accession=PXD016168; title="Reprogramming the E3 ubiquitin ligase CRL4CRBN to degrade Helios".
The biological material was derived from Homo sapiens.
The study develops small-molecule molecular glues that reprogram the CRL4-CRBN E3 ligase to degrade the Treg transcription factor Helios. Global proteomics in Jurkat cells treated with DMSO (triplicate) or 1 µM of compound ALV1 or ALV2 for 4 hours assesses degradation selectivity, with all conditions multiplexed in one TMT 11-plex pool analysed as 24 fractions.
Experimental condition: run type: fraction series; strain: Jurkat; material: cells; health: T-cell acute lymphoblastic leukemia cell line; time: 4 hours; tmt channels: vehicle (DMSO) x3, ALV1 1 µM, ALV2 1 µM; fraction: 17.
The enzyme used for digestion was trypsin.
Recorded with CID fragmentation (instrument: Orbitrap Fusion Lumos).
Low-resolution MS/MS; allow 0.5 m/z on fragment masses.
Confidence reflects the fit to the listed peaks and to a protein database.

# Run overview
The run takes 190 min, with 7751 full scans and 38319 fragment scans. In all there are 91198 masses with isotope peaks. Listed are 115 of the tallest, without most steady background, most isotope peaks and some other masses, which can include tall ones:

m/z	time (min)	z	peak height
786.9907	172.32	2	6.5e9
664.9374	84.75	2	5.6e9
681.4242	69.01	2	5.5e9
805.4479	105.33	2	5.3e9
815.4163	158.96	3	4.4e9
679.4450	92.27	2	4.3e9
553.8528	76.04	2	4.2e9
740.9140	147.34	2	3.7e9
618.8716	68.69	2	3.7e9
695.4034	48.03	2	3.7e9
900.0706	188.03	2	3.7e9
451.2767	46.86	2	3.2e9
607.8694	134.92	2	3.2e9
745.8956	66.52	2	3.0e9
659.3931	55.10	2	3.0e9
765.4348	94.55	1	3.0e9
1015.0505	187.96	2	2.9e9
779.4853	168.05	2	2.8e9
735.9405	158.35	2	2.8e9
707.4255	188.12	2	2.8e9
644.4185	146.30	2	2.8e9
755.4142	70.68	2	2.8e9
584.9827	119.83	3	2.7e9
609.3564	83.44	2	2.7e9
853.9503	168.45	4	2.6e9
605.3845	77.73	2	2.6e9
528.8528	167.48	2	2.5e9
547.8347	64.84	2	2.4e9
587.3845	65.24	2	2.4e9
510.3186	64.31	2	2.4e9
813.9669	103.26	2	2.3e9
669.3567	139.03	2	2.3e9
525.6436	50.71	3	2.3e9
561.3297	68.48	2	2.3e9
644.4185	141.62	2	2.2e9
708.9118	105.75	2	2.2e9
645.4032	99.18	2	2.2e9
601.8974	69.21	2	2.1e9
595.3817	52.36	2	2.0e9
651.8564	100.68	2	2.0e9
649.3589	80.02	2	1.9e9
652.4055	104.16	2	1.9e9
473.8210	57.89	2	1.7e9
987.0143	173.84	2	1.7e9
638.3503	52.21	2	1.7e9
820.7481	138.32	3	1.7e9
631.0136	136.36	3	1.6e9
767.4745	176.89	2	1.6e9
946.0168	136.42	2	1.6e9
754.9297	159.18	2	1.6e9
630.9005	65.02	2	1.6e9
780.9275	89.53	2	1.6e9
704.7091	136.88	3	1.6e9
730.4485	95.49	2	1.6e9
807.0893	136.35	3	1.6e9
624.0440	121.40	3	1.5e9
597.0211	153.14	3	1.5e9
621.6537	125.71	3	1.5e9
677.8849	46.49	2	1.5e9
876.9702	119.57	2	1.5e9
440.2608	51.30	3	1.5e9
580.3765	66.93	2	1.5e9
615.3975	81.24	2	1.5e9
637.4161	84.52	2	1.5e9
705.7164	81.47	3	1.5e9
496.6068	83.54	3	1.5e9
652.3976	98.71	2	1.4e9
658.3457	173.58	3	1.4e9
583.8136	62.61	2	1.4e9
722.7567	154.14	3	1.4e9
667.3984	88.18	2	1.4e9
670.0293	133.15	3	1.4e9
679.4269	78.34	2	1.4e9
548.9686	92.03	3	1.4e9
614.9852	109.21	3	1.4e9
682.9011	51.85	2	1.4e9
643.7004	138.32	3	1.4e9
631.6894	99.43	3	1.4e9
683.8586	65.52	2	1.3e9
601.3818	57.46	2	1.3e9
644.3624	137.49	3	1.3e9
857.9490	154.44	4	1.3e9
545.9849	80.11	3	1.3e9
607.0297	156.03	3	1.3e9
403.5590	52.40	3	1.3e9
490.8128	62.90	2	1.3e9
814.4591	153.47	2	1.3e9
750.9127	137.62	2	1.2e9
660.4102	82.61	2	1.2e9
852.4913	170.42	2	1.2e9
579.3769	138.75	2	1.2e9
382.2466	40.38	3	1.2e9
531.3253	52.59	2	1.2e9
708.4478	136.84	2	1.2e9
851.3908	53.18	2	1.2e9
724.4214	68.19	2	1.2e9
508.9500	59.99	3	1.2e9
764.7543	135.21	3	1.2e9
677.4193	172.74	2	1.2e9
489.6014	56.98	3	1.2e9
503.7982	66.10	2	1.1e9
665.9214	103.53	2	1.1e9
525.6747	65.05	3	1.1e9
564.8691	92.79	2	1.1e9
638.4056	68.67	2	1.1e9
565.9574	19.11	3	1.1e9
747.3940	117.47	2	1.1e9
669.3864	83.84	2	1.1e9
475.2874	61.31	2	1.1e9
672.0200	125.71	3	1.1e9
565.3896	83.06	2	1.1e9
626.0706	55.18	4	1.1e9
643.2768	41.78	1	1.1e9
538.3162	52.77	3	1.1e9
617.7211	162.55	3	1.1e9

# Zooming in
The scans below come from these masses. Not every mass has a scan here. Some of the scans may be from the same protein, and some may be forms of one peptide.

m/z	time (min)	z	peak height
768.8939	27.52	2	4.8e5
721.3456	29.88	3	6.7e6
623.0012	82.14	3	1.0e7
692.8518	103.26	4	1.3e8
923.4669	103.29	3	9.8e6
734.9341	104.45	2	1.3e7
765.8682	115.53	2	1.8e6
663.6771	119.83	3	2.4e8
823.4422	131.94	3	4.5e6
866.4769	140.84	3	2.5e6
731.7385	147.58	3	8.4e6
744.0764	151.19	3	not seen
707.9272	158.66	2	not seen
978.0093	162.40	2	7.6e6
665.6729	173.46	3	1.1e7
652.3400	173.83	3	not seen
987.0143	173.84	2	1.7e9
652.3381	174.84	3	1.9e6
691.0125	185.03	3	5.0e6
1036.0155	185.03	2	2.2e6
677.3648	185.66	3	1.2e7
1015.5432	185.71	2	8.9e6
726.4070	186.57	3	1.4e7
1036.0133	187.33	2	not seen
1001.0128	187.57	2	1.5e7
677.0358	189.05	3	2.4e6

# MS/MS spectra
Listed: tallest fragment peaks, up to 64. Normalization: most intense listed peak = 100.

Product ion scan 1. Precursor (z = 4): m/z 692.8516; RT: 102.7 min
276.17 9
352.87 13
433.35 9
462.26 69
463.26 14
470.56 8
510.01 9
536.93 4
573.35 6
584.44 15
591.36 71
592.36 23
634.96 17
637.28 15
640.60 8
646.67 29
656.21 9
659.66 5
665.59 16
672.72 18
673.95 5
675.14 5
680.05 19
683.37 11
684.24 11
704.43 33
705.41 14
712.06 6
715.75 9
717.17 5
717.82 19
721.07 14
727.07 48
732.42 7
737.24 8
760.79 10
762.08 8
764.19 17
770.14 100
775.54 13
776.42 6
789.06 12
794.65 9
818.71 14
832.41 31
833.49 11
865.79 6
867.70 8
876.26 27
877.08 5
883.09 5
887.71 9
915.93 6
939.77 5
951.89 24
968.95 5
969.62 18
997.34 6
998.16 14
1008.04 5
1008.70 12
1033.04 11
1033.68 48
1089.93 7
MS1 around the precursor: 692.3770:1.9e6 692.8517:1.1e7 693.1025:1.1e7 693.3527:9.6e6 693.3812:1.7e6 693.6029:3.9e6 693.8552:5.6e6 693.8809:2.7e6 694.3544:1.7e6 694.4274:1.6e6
Best candidate: YPALHK(+229.16)PENQDIDWGALEGETR
Assignment confidence: 99%
Source protein: Plastin-2 (LCP1, P13796)
Ions assigned: y2 at 276.17, y6^2 at 352.87, y4 at 462.26, y4 iso1 at 463.26, b6^2 at 470.56, y9^2 or b7-H2O^2 at 510.01, y5-H2O at 573.35, y5 at 591.36, y5 iso1 at 592.36, b14^3 at 646.67, b15^3 at 665.59, y6 at 704.43, y6 iso1 at 705.41, b17^3 at 727.07, b11^2 at 762.08, b18^3 at 770.14, y7 or y18^3 at 775.54, b19^3 at 789.06, b12^2 at 818.71, y8 at 832.41, y8 iso1 at 833.49, b13^2 at 876.26, b6 at 939.77, b14^2 at 968.95, a7 at 1008.70, b16^2 at 1033.04, b17^2 at 1089.93

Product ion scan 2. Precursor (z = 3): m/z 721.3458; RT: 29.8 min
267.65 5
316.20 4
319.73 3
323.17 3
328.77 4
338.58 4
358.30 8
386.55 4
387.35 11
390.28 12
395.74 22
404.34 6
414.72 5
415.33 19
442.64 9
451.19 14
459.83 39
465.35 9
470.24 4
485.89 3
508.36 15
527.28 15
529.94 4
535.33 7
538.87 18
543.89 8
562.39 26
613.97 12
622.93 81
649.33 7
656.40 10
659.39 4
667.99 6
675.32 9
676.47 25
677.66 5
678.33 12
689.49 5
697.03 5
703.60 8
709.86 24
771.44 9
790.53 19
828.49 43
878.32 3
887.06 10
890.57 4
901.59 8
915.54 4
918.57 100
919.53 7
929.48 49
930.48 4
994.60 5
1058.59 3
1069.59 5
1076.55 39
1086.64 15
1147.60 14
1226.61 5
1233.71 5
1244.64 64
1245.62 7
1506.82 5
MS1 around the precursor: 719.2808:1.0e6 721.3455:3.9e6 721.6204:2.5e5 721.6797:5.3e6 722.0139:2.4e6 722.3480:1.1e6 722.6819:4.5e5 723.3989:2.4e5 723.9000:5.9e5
Best candidate: (+229.16)-QGFNNQPAFTGDEHGSAR
Assignment confidence: 99%
Source protein: Mediator of RNA polymerase II transcription subunit 12-like protein (MED12L, Q86YW9)
Ions assigned: y3-NH3 at 316.20, y6^2 at 328.77, b1 at 358.30, a2 at 387.35, y4 at 390.28, b5^2 at 395.74, y8^2 at 414.72, b2 at 415.33, b6^2 at 459.83, y9^2 at 465.35, b7^2 at 508.36, y5 at 527.28, y10-H2O^2 at 529.94, y10^2 at 538.87, b3 at 562.39, y12-H2O^2 at 613.97, y12^2 at 622.93, y6 at 656.40, b10^2 at 667.99, b4 at 676.47, b4 iso1 at 677.66, y7 at 771.44, b5 at 790.53, y8 at 828.49, b14^2 at 887.06, a6 at 890.57, b6-NH3 at 901.59, b15^2 at 915.54, b6 at 918.57, b6 iso1 at 919.53, y9 at 929.48, y9 iso1 at 930.48, b17^2 at 994.60, b8-NH3 at 1069.59, y10 at 1076.55, b8 at 1086.64, y11 at 1147.60, y12-H2O at 1226.61, b9 at 1233.71, y12 at 1244.64, y12 iso1 at 1245.62, b12 at 1506.82

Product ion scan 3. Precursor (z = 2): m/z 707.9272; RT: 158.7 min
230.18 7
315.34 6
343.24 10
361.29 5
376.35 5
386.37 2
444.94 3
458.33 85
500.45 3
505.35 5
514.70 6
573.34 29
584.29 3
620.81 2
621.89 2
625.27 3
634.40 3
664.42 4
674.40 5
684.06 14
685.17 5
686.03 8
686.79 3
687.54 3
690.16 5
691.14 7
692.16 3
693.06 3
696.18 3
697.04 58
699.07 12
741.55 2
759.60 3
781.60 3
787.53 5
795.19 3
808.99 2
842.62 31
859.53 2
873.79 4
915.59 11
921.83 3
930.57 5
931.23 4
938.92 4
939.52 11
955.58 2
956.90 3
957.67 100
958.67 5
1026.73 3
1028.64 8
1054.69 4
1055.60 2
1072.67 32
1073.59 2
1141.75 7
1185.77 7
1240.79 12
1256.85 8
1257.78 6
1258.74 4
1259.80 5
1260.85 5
Best candidate: (+229.16)-LN(+0.98)DTIQLLVR
Assignment confidence: 99%
Source protein: E3 ubiquitin-protein ligase UHRF1 (UHRF1, Q96T88)
Ions assigned: a1 at 315.34, b1 at 343.24, b2 at 458.33, y4 at 500.45, b3 at 573.34, b4 at 674.40, p-H2O^2 at 699.07, y6 at 741.55, b5 at 787.53, y7 at 842.62, b6 at 915.59, y8-H2O at 939.52, y8 at 957.67, y8 iso1 at 958.67, b7 at 1028.64, y9-H2O at 1054.69, y9 at 1072.67, y9 iso1 at 1073.59, b8 at 1141.75, b9 at 1240.79

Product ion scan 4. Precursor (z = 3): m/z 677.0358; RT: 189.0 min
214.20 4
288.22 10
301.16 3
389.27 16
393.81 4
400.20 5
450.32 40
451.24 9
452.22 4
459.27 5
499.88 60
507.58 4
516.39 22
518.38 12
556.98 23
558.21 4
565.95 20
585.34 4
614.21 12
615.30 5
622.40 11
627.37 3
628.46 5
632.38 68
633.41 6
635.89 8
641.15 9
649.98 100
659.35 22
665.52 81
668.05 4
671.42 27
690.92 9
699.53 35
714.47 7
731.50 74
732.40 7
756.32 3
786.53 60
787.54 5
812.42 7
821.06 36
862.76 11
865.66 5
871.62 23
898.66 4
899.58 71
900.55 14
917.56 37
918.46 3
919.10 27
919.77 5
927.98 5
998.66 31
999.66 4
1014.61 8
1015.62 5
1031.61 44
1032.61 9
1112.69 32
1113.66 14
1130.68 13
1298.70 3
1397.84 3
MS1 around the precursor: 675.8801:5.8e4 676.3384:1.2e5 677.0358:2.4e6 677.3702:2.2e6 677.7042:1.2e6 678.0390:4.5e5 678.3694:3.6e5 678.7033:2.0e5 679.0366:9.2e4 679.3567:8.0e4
Best candidate: (+229.16)-VNDDIIVNWVNETLR
Assignment confidence: 99%
Source protein: Plastin-2 (LCP1, P13796)
Ions assigned: y2 at 288.22, y3 at 389.27, b5^2 at 393.81, b6^2 or y7-H2O^2 at 450.32, y7^2 at 459.27, b7^2 at 499.88, y8^2 at 516.39, y4 at 518.38, b8^2 or y9-H2O^2 at 556.98, y9^2 at 565.95, y10^2 at 622.40, y5 at 632.38, y5 iso1 at 633.41, b9-H2O^2 at 641.15, b9^2 at 649.98, p-H2O^3 at 671.42, b10^2 at 699.53, y6-NH3 at 714.47, y6 at 731.50, y6 iso1 at 732.40, b5 at 786.53, b5 iso1 at 787.54, b12^2 at 821.06, b13-H2O^2 at 862.76, b13^2 or a6 at 871.62, b6 at 899.58, b6 iso1 at 900.55, y7 at 917.56, y7 iso1 at 918.46, b14-H2O^2 at 919.10, b14^2 at 927.98, b7 at 998.66, b7 iso1 at 999.66, y8-NH3 at 1014.61, y8-NH3 iso1 at 1015.62, y8 at 1031.61, y8 iso1 at 1032.61, b8 at 1112.69, b8 iso1 at 1113.66, y9 at 1130.68, b9 at 1298.70, b10 at 1397.84

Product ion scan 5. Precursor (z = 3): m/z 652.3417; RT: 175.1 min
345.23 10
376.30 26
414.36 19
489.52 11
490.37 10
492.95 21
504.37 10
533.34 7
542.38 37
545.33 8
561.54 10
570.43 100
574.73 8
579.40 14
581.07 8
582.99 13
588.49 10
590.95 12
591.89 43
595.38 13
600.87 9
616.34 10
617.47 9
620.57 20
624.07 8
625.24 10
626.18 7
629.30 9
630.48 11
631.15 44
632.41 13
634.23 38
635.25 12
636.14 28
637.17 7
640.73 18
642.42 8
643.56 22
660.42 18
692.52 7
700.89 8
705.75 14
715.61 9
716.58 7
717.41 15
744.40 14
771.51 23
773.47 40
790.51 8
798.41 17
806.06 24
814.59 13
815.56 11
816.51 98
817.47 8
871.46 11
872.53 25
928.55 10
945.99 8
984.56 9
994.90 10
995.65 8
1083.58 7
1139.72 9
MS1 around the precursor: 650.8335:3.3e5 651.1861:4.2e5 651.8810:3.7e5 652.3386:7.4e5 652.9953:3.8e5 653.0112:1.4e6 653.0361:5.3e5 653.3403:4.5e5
Best candidate: (+229.16)-GDEEGVPAVVIDMS(-18.01)GLR
Assignment confidence: 90%
Source protein: Plastin-2 (LCP1, P13796)
Ions assigned: y3 at 345.23, y4 at 414.36, b8^2 at 492.95, b9-H2O^2 at 533.34, b9^2 at 542.38, y5 at 545.33, y11^2 at 570.43, b10-H2O^2 at 582.99, b10^2 at 591.89, a4 at 632.41, b4-H2O or y6-H2O at 642.42, y6 or b4 at 660.42, b5 at 717.41, b13^2 at 771.51, y7 at 773.47, b14^2 at 806.06, b6 at 816.51, b6 iso1 at 817.47, y8 at 872.53, b8 at 984.56, b9 at 1083.58, y11 at 1139.72

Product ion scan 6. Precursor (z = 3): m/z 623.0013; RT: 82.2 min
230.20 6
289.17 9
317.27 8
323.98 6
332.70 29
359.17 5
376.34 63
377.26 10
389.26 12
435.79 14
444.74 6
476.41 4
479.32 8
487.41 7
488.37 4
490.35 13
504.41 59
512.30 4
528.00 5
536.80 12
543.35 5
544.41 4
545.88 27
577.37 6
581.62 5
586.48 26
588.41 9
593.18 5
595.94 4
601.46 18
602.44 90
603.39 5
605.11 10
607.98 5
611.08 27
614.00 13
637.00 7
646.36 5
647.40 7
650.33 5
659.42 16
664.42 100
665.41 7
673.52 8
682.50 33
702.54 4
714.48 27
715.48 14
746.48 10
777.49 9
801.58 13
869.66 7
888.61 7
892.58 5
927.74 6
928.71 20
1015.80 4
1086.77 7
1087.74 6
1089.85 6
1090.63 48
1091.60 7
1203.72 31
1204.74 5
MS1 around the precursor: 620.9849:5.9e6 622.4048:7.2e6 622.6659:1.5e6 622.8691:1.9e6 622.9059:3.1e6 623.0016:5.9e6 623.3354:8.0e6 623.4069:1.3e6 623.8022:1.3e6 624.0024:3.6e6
Best candidate: (+229.16)-EEILSSSDIC(+57.02)QK(+229.16)
Assignment confidence: 99%
Source protein: Mismatch repair endonuclease PMS2 (PMS2, P54278)
Ions assigned: y3^2 at 332.70, y1 at 376.34, y1 iso1 at 377.26, y4^2 at 389.26, b6-H2O^2 at 435.79, b6^2 at 444.74, b7-H2O^2 at 479.32, y2-NH3 at 487.41, y6^2 at 490.35, y2 at 504.41, b8-H2O^2 at 536.80, b8^2 at 545.88, y8^2 at 577.37, b3 at 601.46, b9^2 at 602.44, y3-H2O at 646.36, y3-NH3 at 647.40, y3 at 664.42, y3 iso1 at 665.41, b10-H2O^2 at 673.52, b10^2 at 682.50, b4 at 714.48, b4 iso1 at 715.48, y4 at 777.49, b5 at 801.58, b6 at 888.61, y5 at 892.58, b8 at 1090.63, b8 iso1 at 1091.60, b9 at 1203.72, b9 iso1 at 1204.74

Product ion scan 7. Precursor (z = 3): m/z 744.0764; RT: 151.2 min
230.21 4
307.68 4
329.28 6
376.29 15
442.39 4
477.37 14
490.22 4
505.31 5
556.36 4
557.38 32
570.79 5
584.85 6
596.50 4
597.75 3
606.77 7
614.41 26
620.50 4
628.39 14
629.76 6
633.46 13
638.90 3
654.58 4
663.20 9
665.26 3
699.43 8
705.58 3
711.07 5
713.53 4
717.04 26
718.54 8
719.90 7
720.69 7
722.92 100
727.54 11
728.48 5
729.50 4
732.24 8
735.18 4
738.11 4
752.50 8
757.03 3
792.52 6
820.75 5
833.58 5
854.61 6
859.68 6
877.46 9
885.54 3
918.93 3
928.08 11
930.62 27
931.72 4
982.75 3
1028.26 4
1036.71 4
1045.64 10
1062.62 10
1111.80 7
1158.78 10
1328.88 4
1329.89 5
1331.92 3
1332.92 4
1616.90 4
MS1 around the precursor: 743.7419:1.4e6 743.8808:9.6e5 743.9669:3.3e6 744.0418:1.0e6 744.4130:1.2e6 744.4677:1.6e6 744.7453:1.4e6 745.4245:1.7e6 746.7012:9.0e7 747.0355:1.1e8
Best candidate: (+229.16)-M(+15.99)ILDDGGDLTNLIHTK(+229.16)
Assignment confidence: 99%
Source protein: Adenosylhomocysteinase (AHCY, P23526)
Ions assigned: y1 at 376.29, y2 at 477.37, b2 at 490.22, y8^2 at 584.85, y3-H2O at 596.50, y3 at 614.41, y9-H2O^2 at 633.46, b10^2 at 638.90, y11^2 at 699.43, b4 at 718.54, y4 at 727.54, y4 iso1 at 728.48, b12^2 at 752.50, y12^2 at 757.03, b5 at 833.58, b14^2 at 877.46, b8 at 1062.62, b13 at 1616.90

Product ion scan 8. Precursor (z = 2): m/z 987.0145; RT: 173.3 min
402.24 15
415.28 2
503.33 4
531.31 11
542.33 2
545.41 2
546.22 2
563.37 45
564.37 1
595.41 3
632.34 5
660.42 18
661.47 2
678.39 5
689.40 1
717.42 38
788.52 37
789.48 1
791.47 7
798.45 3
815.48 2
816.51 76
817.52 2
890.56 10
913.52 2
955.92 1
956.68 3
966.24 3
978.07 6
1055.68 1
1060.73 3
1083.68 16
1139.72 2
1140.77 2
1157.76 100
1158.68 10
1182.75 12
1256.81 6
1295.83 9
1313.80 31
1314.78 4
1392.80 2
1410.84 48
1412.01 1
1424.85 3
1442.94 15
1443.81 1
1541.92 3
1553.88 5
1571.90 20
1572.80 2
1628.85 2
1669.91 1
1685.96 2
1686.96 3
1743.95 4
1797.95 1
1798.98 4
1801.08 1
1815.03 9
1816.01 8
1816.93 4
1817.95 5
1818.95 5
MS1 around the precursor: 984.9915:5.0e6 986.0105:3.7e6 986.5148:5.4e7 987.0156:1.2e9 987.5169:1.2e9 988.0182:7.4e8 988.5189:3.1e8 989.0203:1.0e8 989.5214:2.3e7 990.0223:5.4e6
Compared with scan 5, the neutral mass is about 18.01 Da heavier. Shared peaks include that scan's b5, b6 and b9. Moved by the same mass: scan 5's y5 to 563.37, y7 to 791.47, y8 to 890.56, y11 to 1157.76.
Best candidate: (+229.16)-GDEEGVPAVVIDMSGLR
Assignment confidence: 99%
Source protein: Plastin-2 (LCP1, P13796)
Ions assigned: b2 at 402.24, a3 at 503.33, b3 at 531.31, y5 at 563.37, y5 iso1 at 564.37, a4 at 632.34, b4 at 660.42, y6 at 678.39, b5 at 717.42, a6 at 788.52, y7 at 791.47, b6-H2O at 798.45, b6 at 816.51, b6 iso1 at 817.52, y8 at 890.56, b7 at 913.52, a8 at 956.68, p-H2O^2 at 978.07, y10 at 1060.73, b9 at 1083.68, y11-H2O at 1139.72, y11 at 1157.76, y11 iso1 at 1158.68, b10 at 1182.75, y12 at 1256.81, b11 at 1295.83, y13 at 1313.80, y13 iso1 at 1314.78, b12-H2O at 1392.80, b12 at 1410.84, b12 iso1 at 1412.01, y14-H2O at 1424.85, y14 at 1442.94, y14 iso1 at 1443.81, b13 at 1541.92, y15-H2O at 1553.88, y15 at 1571.90, y15 iso1 at 1572.80, b14 at 1628.85, b15 at 1685.96, y16 at 1686.96, b16 at 1798.98

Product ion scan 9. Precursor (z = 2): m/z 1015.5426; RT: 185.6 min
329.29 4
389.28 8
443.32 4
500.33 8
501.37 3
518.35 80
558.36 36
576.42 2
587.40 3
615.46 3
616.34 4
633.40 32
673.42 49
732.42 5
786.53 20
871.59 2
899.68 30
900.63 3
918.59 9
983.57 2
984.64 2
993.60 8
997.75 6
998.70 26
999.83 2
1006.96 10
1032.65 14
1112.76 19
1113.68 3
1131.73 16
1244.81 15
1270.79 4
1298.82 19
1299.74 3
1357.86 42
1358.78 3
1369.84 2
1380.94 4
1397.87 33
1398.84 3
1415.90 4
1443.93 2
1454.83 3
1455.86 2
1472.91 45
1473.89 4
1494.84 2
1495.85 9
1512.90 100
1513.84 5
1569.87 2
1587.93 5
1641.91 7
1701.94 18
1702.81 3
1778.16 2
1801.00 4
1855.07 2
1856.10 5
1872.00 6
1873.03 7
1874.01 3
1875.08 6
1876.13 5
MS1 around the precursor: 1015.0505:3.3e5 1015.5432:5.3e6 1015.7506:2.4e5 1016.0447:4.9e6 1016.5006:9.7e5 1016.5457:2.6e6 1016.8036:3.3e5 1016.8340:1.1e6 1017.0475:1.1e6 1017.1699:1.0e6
Compared with scan 4, this peptide measures about 0.99 Da heavier. Recurring here: that scan's b5, b6, b7, b8, b9, b10, y3 and y4.
Best candidate: (+229.16)-VNDDIIVNWVN(+0.98)ETLR
Assignment confidence: 99%
Source protein: Plastin-2 (LCP1, P13796)
Ions assigned: b1 at 329.29, y3 at 389.28, b2 at 443.32, y4-H2O at 500.33, y4 at 518.35, b3 at 558.36, y5-H2O at 615.46, y5-NH3 at 616.34, y5 at 633.40, b4 at 673.42, y6 at 732.42, b5 at 786.53, a6 at 871.59, b6 at 899.68, y7 at 918.59, b7 at 998.70, b7 iso1 at 999.83, p-H2O^2 at 1006.96, y8 at 1032.65, b8 at 1112.76, y9 at 1131.73, y10 at 1244.81, a9 at 1270.79, b9 at 1298.82, b9 iso1 at 1299.74, y11 at 1357.86, y11 iso1 at 1358.78, a10 at 1369.84, b10-NH3 at 1380.94, b10 at 1397.87, b10 iso1 at 1398.84, y12-H2O at 1454.83, y12 at 1472.91, y12 iso1 at 1473.89, b11-H2O at 1494.84, b11-NH3 at 1495.85, b11 at 1512.90, b11 iso1 at 1513.84, y13-H2O at 1569.87, y13 at 1587.93, b12 at 1641.91, y14 at 1701.94, y14 iso1 at 1702.81, b14 at 1856.10

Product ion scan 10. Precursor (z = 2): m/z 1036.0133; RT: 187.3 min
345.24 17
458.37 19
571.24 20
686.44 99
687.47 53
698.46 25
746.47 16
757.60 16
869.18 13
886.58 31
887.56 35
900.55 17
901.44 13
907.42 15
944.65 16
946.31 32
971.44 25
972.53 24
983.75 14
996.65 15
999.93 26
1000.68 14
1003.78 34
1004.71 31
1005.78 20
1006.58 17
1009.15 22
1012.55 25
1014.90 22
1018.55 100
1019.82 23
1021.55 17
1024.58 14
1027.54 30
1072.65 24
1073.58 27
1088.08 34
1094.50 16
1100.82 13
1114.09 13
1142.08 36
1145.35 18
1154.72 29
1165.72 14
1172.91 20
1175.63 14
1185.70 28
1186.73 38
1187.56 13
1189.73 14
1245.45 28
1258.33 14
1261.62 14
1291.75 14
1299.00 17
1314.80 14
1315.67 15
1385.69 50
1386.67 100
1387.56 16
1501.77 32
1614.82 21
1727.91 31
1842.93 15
Best candidate: (+229.16)-DLLDAELTAMAGESYSR
Assignment confidence: 99%
Source protein: Serine/threonine-protein kinase mTOR (MTOR, P42345)
Ions assigned: b1 at 345.24, b2 at 458.37, b3 at 571.24, b4 at 686.44, b4 iso1 at 687.47, y6 at 698.46, b5 at 757.60, b6 at 886.58, y8 at 900.55, y9 at 971.44, y10 at 1072.65, b8 at 1100.82, y11 at 1185.70, y12 at 1314.80, y13 at 1385.69

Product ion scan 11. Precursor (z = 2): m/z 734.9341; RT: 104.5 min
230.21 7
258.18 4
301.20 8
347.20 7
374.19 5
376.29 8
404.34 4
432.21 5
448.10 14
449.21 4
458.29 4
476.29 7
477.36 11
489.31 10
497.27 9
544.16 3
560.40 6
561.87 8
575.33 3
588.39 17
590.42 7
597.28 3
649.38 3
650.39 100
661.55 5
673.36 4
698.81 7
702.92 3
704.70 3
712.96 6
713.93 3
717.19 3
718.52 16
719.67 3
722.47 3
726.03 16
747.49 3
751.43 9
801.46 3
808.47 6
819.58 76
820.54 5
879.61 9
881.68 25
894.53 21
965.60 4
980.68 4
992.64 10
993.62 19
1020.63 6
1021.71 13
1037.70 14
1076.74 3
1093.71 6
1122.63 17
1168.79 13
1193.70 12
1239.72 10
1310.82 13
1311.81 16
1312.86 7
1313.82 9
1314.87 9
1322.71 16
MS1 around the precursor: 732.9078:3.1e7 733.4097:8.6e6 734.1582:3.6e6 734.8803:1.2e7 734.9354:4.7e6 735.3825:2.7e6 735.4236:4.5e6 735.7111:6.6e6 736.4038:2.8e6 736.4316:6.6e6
Best candidate: (+229.16)-AMGVYGALTK(+229.16)
Assignment confidence: 99%
Source protein: Stomatin-like protein 2, mitochondrial (STOML2, Q9UJZ1)
Ions assigned: b1 at 301.20, y1 at 376.29, a2 at 404.34, b2 at 432.21, y2 at 477.36, b3 at 489.31, a4 at 560.40, b4 at 588.39, y3 at 590.42, y4 at 661.55, y5 at 718.52, y5 iso1 at 719.67, p-H2O^2 at 726.03, b5 at 751.43, b6 at 808.47, b7 at 879.61, y6 at 881.68, y7 at 980.68, b8 at 992.64, y8-NH3 at 1020.63, y8 at 1037.70, b9 at 1093.71, y9 at 1168.79

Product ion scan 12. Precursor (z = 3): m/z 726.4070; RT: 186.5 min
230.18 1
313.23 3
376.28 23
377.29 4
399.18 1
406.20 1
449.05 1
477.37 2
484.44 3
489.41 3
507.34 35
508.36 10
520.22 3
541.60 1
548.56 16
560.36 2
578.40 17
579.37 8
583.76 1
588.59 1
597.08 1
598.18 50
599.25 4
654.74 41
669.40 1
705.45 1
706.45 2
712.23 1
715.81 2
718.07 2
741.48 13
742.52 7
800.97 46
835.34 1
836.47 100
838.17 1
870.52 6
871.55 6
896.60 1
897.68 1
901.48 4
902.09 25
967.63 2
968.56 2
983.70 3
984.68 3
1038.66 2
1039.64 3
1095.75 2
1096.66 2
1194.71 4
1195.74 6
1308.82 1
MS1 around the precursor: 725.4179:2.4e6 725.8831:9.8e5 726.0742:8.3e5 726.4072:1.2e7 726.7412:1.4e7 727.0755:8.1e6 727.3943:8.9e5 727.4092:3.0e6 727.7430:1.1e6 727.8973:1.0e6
Best candidate: (+229.16)-LQQPEAAAGVLEYAMK(+229.16)
Assignment confidence: 99%
Source protein: Serine/threonine-protein kinase mTOR (MTOR, P42345)
Ions assigned: y1 at 376.28, y1 iso1 at 377.29, b7^2 at 484.44, y2-H2O at 489.41, y2 at 507.34, y2 iso1 at 508.36, b9^2 at 548.56, y3-H2O at 560.36, y3 at 578.40, y3 iso1 at 579.37, b10^2 at 598.18, b11^2 at 654.74, y4 at 741.48, y4 iso1 at 742.52, y5 at 870.52, b15^2 at 901.48, b7 at 967.63, b7 iso1 at 968.56, y6 at 983.70, b8 at 1038.66, b9 at 1095.75, b9 iso1 at 1096.66, b10 at 1194.71

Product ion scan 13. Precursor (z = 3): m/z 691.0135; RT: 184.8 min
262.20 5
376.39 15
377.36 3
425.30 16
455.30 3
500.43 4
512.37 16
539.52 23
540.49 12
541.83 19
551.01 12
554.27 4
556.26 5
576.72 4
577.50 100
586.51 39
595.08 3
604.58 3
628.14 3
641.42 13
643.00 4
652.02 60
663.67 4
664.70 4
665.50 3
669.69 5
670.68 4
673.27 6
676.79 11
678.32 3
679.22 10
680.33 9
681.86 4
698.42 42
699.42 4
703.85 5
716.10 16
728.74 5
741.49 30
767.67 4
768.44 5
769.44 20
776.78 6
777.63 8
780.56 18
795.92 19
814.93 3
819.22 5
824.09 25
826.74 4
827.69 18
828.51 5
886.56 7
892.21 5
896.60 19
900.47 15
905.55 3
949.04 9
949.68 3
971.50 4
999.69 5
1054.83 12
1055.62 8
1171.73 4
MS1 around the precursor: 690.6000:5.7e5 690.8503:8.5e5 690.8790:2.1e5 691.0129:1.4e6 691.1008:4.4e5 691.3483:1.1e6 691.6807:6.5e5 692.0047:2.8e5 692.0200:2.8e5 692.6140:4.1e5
Same neutral mass as scan 10, at another charge, but 3 min earlier. Recurring here: that scan's b6, y6, y8 and y9.
Best candidate: (+229.16)-DLLDAELTAMAGESYSR
Assignment confidence: 99%
Source protein: Serine/threonine-protein kinase mTOR (MTOR, P42345)
Ions assigned: y2 at 262.20, y3 at 425.30, y4 at 512.37, b8-H2O^2 at 541.83, b8^2 at 551.01, b9-H2O^2 at 577.50, b9^2 at 586.51, y5 at 641.42, b10-H2O^2 at 643.00, b10^2 at 652.02, y6 at 698.42, y6 iso1 at 699.42, b12^2 at 716.10, y7 at 769.44, b13^2 at 780.56, b14^2 at 824.09, b6 at 886.56, b15-H2O^2 at 896.60, y8 at 900.47, b15^2 at 905.55, b16^2 at 949.04, y9 at 971.50, b7 at 999.69, b9 at 1171.73

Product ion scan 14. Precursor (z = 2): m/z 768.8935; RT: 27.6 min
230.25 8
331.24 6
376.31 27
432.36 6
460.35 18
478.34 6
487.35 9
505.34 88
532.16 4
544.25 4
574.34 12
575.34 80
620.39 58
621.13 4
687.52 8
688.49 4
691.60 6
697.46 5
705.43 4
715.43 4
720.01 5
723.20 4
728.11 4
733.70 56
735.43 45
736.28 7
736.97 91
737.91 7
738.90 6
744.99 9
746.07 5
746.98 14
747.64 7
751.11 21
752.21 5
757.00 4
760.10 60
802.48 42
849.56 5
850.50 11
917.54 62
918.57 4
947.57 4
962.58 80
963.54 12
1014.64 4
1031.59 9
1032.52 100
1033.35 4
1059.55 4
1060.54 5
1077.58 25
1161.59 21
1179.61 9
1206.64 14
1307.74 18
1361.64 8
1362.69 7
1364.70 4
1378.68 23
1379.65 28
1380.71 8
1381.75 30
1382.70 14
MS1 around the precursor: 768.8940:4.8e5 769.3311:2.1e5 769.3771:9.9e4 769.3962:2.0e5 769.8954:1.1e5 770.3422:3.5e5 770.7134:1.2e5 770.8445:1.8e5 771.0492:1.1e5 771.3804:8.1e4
Best candidate: (+229.16)-TENLN(+0.98)DDEK(+229.16)
Assignment confidence: 75%
Also possible: (+229.16)-TEN(+0.98)LNDDEK(+229.16) (prob. 25%)
Source protein: Plastin-2 (LCP1, P13796)
Ions assigned (top candidate): b1 at 331.24, y1 at 376.31, a2 at 432.36, b2 at 460.35, y2-H2O at 487.35, y2 at 505.34, b3 at 574.34, y3 at 620.39, b4 at 687.52, b4 iso1 at 688.49, y4 at 735.43, y4 iso1 at 736.28, p-H2O^2 at 760.10, b5 at 802.48, y5 at 850.50, b6 at 917.54, b6 iso1 at 918.57, y6 at 963.54, b7-H2O at 1014.64, b7 at 1032.52, b7 iso1 at 1033.35, y7-H2O at 1059.55, y7-NH3 at 1060.54, y7 at 1077.58, b8 at 1161.59, y8 at 1206.64

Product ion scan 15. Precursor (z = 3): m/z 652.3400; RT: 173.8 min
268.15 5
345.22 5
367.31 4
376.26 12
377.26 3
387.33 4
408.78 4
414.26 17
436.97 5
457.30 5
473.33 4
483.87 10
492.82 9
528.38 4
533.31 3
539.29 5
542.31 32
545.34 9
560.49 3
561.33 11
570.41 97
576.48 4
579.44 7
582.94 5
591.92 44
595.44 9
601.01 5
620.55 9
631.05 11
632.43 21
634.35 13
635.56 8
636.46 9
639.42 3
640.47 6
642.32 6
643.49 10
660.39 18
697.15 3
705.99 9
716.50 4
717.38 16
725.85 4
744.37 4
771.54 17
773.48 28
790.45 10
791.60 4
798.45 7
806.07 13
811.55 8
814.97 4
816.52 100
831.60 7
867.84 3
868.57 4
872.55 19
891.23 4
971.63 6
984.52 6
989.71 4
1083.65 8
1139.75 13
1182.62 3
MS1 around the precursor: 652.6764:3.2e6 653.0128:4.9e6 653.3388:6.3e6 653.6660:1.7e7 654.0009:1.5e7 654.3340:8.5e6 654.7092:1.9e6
The same precursor as scan 5. Shared peaks include scan 5's b14^2, y3, y4, y5, y7, y8, y11 and y11^2.
Best candidate: (+229.16)-GDEEGVPAVVIDMS(-18.01)GLR
Assignment confidence: 90%
Source protein: Plastin-2 (LCP1, P13796)
Ions assigned: y3 at 345.22, y7^2 at 387.33, y4 at 414.26, y8^2 at 436.97, b8-H2O^2 at 483.87, b8^2 at 492.82, y5-NH3 at 528.38, b9-H2O^2 at 533.31, b9^2 at 542.31, y5 at 545.34, y11^2 at 570.41, b10-H2O^2 at 582.94, b10^2 at 591.92, a4 at 632.43, y6 or b4 at 660.39, b12^2 at 705.99, b5 at 717.38, b13^2 at 771.54, y7 at 773.48, b6-H2O at 798.45, b14^2 at 806.07, b6 at 816.52, y8 at 872.55, b16^2 at 891.23, y9 at 971.63, b8 at 984.52, b9 at 1083.65, y11 at 1139.75, b10 at 1182.62

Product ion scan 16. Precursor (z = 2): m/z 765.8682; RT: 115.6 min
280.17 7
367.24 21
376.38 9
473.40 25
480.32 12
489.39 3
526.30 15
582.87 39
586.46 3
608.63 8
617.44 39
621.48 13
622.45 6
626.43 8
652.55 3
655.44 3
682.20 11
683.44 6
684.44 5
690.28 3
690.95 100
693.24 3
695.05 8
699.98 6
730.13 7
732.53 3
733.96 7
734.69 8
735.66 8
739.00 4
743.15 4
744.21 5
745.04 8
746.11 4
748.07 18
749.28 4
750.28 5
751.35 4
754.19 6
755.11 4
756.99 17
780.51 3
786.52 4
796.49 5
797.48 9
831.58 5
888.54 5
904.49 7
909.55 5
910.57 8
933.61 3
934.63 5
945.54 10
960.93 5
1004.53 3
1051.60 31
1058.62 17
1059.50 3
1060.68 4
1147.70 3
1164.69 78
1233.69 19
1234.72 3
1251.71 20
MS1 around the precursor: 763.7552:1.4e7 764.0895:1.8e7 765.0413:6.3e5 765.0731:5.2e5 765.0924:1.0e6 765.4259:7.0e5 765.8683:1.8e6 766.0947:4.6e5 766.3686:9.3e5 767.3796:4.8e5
Best candidate: (+229.16)-VDTDGNGYISFN
Assignment confidence: 80%
Also possible: anything else (prob. 20%)
Source protein: Plastin-2 (LCP1, P13796), if the peptide is right
Ions assigned: y2 at 280.17, y3 at 367.24, y4 at 480.32, y5-NH3 at 626.43, p-H2O^2 at 756.99, y7-H2O at 796.49, y7-NH3 at 797.48, b6 at 831.58, b7 at 888.54, b8 at 1051.60, b9-NH3 at 1147.70, b9 at 1164.69, b10-H2O at 1233.69, b10 at 1251.71

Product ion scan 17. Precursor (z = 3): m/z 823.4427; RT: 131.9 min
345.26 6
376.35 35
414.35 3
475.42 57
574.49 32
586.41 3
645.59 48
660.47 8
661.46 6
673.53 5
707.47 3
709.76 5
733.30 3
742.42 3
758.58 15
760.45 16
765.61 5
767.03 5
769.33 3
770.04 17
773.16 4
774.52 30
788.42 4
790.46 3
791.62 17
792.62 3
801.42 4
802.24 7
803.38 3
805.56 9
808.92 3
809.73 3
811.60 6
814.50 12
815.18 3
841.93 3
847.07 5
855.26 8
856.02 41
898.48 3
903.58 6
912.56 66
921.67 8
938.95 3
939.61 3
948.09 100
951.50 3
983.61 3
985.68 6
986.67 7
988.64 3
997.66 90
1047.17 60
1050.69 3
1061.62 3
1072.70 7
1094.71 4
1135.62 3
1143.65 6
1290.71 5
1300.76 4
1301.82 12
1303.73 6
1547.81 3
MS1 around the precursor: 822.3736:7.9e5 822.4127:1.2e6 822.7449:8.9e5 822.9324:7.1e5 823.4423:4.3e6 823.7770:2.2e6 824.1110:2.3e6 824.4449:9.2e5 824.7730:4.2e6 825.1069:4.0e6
Best candidate: (+229.16)-ALGDSSPSQAM(+15.99)QEYIAVVK(+229.16)
Assignment confidence: 99%
Source protein: Acyl-CoA-binding domain-containing protein 6 (ACBD6, Q9BR61)
Ions assigned: y1 at 376.35, b2 at 414.35, y2 at 475.42, y3 at 574.49, b4 at 586.41, y4 at 645.59, b5 at 673.53, b6-H2O at 742.42, y5 at 758.58, b6 at 760.45, b13-H2O^2 at 765.61, b13^2 at 774.52, y13^2 at 855.26, b14^2 at 856.02, y14^2 at 898.48, b15^2 at 912.56, y6 at 921.67, b16^2 at 948.09, b17-H2O^2 at 988.64, b17^2 at 997.66, b18^2 at 1047.17, y7 at 1050.69, b9 at 1072.70, b10 at 1143.65, b11 at 1290.71, b13 at 1547.81

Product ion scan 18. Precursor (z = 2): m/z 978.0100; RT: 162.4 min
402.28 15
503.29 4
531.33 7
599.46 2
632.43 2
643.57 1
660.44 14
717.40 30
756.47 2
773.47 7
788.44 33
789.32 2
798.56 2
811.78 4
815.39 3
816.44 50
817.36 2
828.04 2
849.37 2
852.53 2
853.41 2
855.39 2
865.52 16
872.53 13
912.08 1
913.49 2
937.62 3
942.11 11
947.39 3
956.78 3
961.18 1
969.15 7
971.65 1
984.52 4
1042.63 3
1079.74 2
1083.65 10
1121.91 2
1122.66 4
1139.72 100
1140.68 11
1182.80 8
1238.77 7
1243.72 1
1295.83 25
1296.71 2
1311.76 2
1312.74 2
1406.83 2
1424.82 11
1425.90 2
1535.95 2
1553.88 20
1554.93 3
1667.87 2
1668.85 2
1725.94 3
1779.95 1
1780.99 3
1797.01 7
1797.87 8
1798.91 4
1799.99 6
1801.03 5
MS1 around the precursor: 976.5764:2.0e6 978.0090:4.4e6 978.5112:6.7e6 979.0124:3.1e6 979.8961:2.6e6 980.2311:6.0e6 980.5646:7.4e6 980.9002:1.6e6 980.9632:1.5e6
The same neutral mass as scan 5, at another charge, but 13 min earlier. A modification may sit on another residue here, which would move the fragments between the two sites. Shared peaks include that scan's b5, b6, b8, b9, y7, y8 and y11.
Best candidate: (+229.16)-GDEEGVPAVVID(-18.01)MSGLR
Assignment confidence: 55%
Also possible: (+229.16)-GDEEGVPAVVIDMS(-18.01)GLR (prob. 30%); anything else (prob. 15%)
Source protein: Plastin-2 (LCP1, P13796), if the peptide is right
Ions assigned (top candidate): b2 at 402.28, a3 at 503.29, b3 at 531.33, a4 at 632.43, y6 or b4 at 660.44, b5 at 717.40, y7 at 773.47, a6 at 788.44, b6-H2O at 798.56, b6 at 816.44, b6 iso1 at 817.36, y8 at 872.53, b7 at 913.49, p-H2O^2 at 969.15, b8 at 984.52, y10 at 1042.63, b9 at 1083.65, y11-NH3 at 1122.66, y11 at 1139.72, y11 iso1 at 1140.68, b10 at 1182.80, y12 at 1238.77, y13 at 1295.83, y13 iso1 at 1296.71, y14-H2O at 1406.83, y14 at 1424.82, y14 iso1 at 1425.90, y15-H2O at 1535.95, y15 at 1553.88, y15 iso1 at 1554.93, b15 at 1667.87, b16 at 1780.99

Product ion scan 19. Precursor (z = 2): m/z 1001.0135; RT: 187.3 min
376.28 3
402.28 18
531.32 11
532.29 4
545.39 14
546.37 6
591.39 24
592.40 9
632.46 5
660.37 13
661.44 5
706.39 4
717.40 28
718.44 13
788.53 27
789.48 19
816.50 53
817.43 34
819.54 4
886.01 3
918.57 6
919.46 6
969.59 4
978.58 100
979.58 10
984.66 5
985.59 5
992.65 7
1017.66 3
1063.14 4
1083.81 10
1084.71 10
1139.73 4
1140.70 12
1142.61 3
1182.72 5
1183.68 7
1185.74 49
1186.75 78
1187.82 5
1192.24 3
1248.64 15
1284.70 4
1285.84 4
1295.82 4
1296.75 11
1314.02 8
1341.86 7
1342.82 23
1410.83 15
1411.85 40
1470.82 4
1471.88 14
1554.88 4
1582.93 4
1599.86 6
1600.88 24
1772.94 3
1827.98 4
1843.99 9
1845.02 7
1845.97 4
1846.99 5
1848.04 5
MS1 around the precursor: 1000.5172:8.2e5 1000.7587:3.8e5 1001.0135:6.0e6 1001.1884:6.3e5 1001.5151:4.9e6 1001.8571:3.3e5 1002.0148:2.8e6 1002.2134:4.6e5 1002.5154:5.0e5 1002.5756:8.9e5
Relative to scan 8, this peptide measures about 28.00 Da heavier. The peaks in common include scan 8's b3, b4, b5, b6, b9, b10, b11 and b12. Shifted by that mass: scan 8's y5 to 591.39, y6 to 706.39, y7 to 819.54, y8 to 918.57, y11 to 1185.74.
Best candidate: (+229.16)-GDEEGVPAVVIDMS(+27.99)GLR
Assignment confidence: 80%
Also possible: anything else (prob. 20%)
Source protein: Plastin-2 (LCP1, P13796), if the peptide is right
Ions assigned: b2 at 402.28, b3 at 531.32, b3 iso1 at 532.29, y5 at 591.39, y5 iso1 at 592.40, a4 at 632.46, b4 at 660.37, b4 iso1 at 661.44, y6 at 706.39, b5 at 717.40, b5 iso1 at 718.44, a6 at 788.53, b6 at 816.50, b6 iso1 at 817.43, y7 at 819.54, y8 at 918.57, b8 at 984.66, y9 at 1017.66, b9 at 1083.81, b10 at 1182.72, y11 at 1185.74, y12 at 1284.70, b11 at 1295.82, y13 at 1341.86, b12 at 1410.83, y14 at 1470.82, y15-NH3 at 1582.93, y15 at 1599.86

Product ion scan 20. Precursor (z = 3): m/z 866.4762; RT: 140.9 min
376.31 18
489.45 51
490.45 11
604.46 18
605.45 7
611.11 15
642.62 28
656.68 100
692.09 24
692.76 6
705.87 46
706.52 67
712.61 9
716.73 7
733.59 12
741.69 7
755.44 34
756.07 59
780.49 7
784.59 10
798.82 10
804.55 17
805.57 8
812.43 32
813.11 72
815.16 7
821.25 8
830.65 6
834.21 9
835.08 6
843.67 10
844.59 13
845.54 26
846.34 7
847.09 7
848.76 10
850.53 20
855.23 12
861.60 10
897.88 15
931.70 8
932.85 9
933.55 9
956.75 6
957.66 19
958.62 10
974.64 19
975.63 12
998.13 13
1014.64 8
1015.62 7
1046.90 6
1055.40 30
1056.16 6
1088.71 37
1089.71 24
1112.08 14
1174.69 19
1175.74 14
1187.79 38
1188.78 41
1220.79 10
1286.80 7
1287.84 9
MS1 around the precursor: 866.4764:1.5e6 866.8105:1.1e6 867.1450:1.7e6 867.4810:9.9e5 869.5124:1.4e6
Best candidate: (+229.16)-ALNSASAIGC(+57.02)HVVNIGAEDLK(+229.16)
Assignment confidence: 99%
Source protein: Plastin-2 (LCP1, P13796)
Ions assigned: y1 at 376.31, y2 at 489.45, y2 iso1 at 490.45, y3 at 604.46, y3 iso1 at 605.45, b11^2 at 656.68, b12^2 at 705.87, y11^2 at 712.61, y4 at 733.59, b13^2 at 755.44, y5 at 804.55, y5 iso1 at 805.57, b14^2 at 812.43, y13^2 at 821.25, b7 at 844.59, y6 at 861.60, b16^2 at 897.88, b8 at 957.66, b8 iso1 at 958.62, y7 at 974.64, y7 iso1 at 975.63, b9 at 1014.64, b19^2 at 1055.40, y8 at 1088.71, y8 iso1 at 1089.71, b10 at 1174.69, b10 iso1 at 1175.74, y9 at 1187.79, y10 at 1286.80

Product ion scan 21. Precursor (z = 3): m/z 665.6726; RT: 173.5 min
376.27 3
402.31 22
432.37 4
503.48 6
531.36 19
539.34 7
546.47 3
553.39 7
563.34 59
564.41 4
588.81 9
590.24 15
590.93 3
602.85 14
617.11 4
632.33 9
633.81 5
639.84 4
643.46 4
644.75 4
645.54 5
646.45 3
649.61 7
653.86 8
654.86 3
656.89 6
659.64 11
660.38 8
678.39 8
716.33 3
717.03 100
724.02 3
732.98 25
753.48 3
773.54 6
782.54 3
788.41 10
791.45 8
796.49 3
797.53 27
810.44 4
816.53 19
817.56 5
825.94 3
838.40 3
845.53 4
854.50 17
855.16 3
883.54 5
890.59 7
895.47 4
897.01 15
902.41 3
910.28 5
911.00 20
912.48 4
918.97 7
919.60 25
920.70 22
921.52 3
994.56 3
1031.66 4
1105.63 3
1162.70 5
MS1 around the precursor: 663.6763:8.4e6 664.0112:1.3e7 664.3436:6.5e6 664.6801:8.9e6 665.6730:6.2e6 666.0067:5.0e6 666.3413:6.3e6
Best candidate: no peptide assigned

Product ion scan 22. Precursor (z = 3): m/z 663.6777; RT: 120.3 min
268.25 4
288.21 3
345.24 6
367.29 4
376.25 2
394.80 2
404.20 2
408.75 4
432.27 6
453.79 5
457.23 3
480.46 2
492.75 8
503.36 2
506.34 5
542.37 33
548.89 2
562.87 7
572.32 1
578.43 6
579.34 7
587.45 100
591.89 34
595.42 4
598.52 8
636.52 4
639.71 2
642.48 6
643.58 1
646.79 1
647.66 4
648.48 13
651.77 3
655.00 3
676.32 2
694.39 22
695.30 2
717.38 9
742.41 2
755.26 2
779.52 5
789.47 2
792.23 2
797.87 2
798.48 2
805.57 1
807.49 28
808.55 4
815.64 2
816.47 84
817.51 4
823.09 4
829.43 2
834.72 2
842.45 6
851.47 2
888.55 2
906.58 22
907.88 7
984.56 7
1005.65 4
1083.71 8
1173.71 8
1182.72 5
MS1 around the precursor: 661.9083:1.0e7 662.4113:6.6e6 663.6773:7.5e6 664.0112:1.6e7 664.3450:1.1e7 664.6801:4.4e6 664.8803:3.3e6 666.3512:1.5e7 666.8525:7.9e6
Against scan 8, this peptide measures about 16.00 Da heavier. The peaks in common include scan 8's b5, b6, b9 and b10. Shifted by that mass: scan 8's y5 to 579.34, y6 to 694.39, y7 to 807.49, y8 to 906.58, y11 to 1173.71.
Best candidate: (+229.16)-GDEEGVPAVVIDM(+15.99)SGLR
Assignment confidence: 99%
Source protein: Plastin-2 (LCP1, P13796)
Ions assigned: y2 at 288.21, y3 at 345.24, y4 at 432.27, y8^2 at 453.79, b8^2 at 492.75, b9^2 at 542.37, y11-H2O^2 at 578.43, y5 at 579.34, y11^2 at 587.45, b10^2 at 591.89, b11^2 at 648.48, y6 at 694.39, y6 iso1 at 695.30, b5 at 717.38, b13^2 at 779.52, y7 at 807.49, y7 iso1 at 808.55, b6 at 816.47, b6 iso1 at 817.51, b14^2 at 823.09, y8 at 906.58, b8 at 984.56, y9 at 1005.65, b9 at 1083.71, y11 at 1173.71, b10 at 1182.72

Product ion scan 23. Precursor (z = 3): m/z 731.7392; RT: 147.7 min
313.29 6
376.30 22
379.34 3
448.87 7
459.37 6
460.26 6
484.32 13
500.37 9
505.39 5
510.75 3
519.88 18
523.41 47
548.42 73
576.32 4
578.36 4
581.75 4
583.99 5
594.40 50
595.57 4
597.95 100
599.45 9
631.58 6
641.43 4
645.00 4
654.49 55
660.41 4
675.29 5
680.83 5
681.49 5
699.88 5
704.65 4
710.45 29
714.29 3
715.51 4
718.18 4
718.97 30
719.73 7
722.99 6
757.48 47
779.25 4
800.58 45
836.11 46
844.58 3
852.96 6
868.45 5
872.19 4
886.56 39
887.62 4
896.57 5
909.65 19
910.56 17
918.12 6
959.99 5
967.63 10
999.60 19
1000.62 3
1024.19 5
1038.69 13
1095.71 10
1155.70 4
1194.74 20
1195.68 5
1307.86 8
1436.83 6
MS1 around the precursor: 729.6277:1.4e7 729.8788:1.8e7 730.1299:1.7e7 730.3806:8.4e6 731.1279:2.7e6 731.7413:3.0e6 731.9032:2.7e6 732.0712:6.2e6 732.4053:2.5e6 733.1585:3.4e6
Compared with scan 12, the neutral mass is about 16.00 Da heavier. Recurring here: that scan's b7^2, b8, b9, b9^2, b10, b10^2, b11^2 and y1. Shifted by that mass, divided by the ion's charge: that scan's b15^2 to 909.65, y2 to 523.41, y3 to 594.40, y4 to 757.48, y5 to 886.56.
Best candidate: (+229.16)-LQQPEAAAGVLEYAM(+15.99)K(+229.16)
Assignment confidence: 99%
Source protein: Serine/threonine-protein kinase mTOR (MTOR, P42345)
Ions assigned: y1 at 376.30, y4^2 at 379.34, b7^2 at 484.32, y6^2 at 500.37, y2-H2O at 505.39, b8^2 at 519.88, y2 at 523.41, b9^2 at 548.42, y8^2 at 578.36, y3 at 594.40, y3 iso1 at 595.57, b10^2 at 597.95, b3 at 599.45, b11^2 at 654.49, b12^2 at 718.97, y4 at 757.48, b13^2 at 800.58, b14^2 at 836.11, y5 at 886.56, y5 iso1 at 887.62, b6 at 896.57, b15^2 at 909.65, b7 at 967.63, y6 at 999.60, y6 iso1 at 1000.62, b8 at 1038.69, b9 at 1095.71, y8 at 1155.70, b10 at 1194.74, b10 iso1 at 1195.68, b11 at 1307.86, b12 at 1436.83

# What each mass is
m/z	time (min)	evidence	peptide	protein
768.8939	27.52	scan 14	(+229.16)-TENLN(+0.98)DDEK(+229.16) (site uncertain)	LCP1
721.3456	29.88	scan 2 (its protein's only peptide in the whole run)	(+229.16)-QGFNNQPAFTGDEHGSAR	MED12L (rests on one peptide)
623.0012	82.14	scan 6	(+229.16)-EEILSSSDIC(+57.02)QK(+229.16)	PMS2
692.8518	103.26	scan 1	YPALHK(+229.16)PENQDIDWGALEGETR	LCP1
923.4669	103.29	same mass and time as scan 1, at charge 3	YPALHK(+229.16)PENQDIDWGALEGETR	LCP1
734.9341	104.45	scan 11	(+229.16)-AMGVYGALTK(+229.16)	STOML2
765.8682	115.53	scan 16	(+229.16)-VDTDGNGYISFN (uncertain)	LCP1, if the peptide is right
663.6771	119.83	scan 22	(+229.16)-GDEEGVPAVVIDM(+15.99)SGLR	LCP1
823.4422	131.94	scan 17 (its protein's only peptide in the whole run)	(+229.16)-ALGDSSPSQAM(+15.99)QEYIAVVK(+229.16)	ACBD6 (rests on one peptide)
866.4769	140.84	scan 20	(+229.16)-ALNSASAIGC(+57.02)HVVNIGAEDLK(+229.16)	LCP1
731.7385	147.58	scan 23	(+229.16)-LQQPEAAAGVLEYAM(+15.99)K(+229.16)	MTOR
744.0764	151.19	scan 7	(+229.16)-M(+15.99)ILDDGGDLTNLIHTK(+229.16)	AHCY
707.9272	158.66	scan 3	(+229.16)-LN(+0.98)DTIQLLVR	UHRF1
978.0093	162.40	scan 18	(+229.16)-GDEEGVPAVVID(-18.01)MSGLR (uncertain)	LCP1, if the peptide is right
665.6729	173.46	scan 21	not assigned	-
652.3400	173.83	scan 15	(+229.16)-GDEEGVPAVVIDMS(-18.01)GLR	LCP1
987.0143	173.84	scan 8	(+229.16)-GDEEGVPAVVIDMSGLR	LCP1
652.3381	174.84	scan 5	(+229.16)-GDEEGVPAVVIDMS(-18.01)GLR	LCP1
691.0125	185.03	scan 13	(+229.16)-DLLDAELTAMAGESYSR	MTOR
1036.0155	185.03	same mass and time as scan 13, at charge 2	(+229.16)-DLLDAELTAMAGESYSR	MTOR
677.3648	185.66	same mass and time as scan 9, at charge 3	(+229.16)-VNDDIIVNWVN(+0.98)ETLR	LCP1
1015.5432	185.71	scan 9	(+229.16)-VNDDIIVNWVN(+0.98)ETLR	LCP1
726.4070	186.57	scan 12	(+229.16)-LQQPEAAAGVLEYAMK(+229.16)	MTOR
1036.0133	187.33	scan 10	(+229.16)-DLLDAELTAMAGESYSR	MTOR
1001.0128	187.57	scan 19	(+229.16)-GDEEGVPAVVIDMS(+27.99)GLR (uncertain)	LCP1, if the peptide is right
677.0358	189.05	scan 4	(+229.16)-VNDDIIVNWVNETLR	LCP1

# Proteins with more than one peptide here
- Scans 1, 4, 5, 8, 9, 14, 15, 20 and 22: 5 peptides of Plastin-2 (LCP1, P13796). These scans cover residues 197-217, 310-326, 374-395, 516-530 and 571-579 of its 627 residues. Scans 16, 18 and 19 may belong here too.
- Scans 10, 12, 13 and 23: 2 peptides of Serine/threonine-protein kinase mTOR (MTOR, P42345). These scans cover residues 1423-1438 and 1569-1585 of its 2549 residues.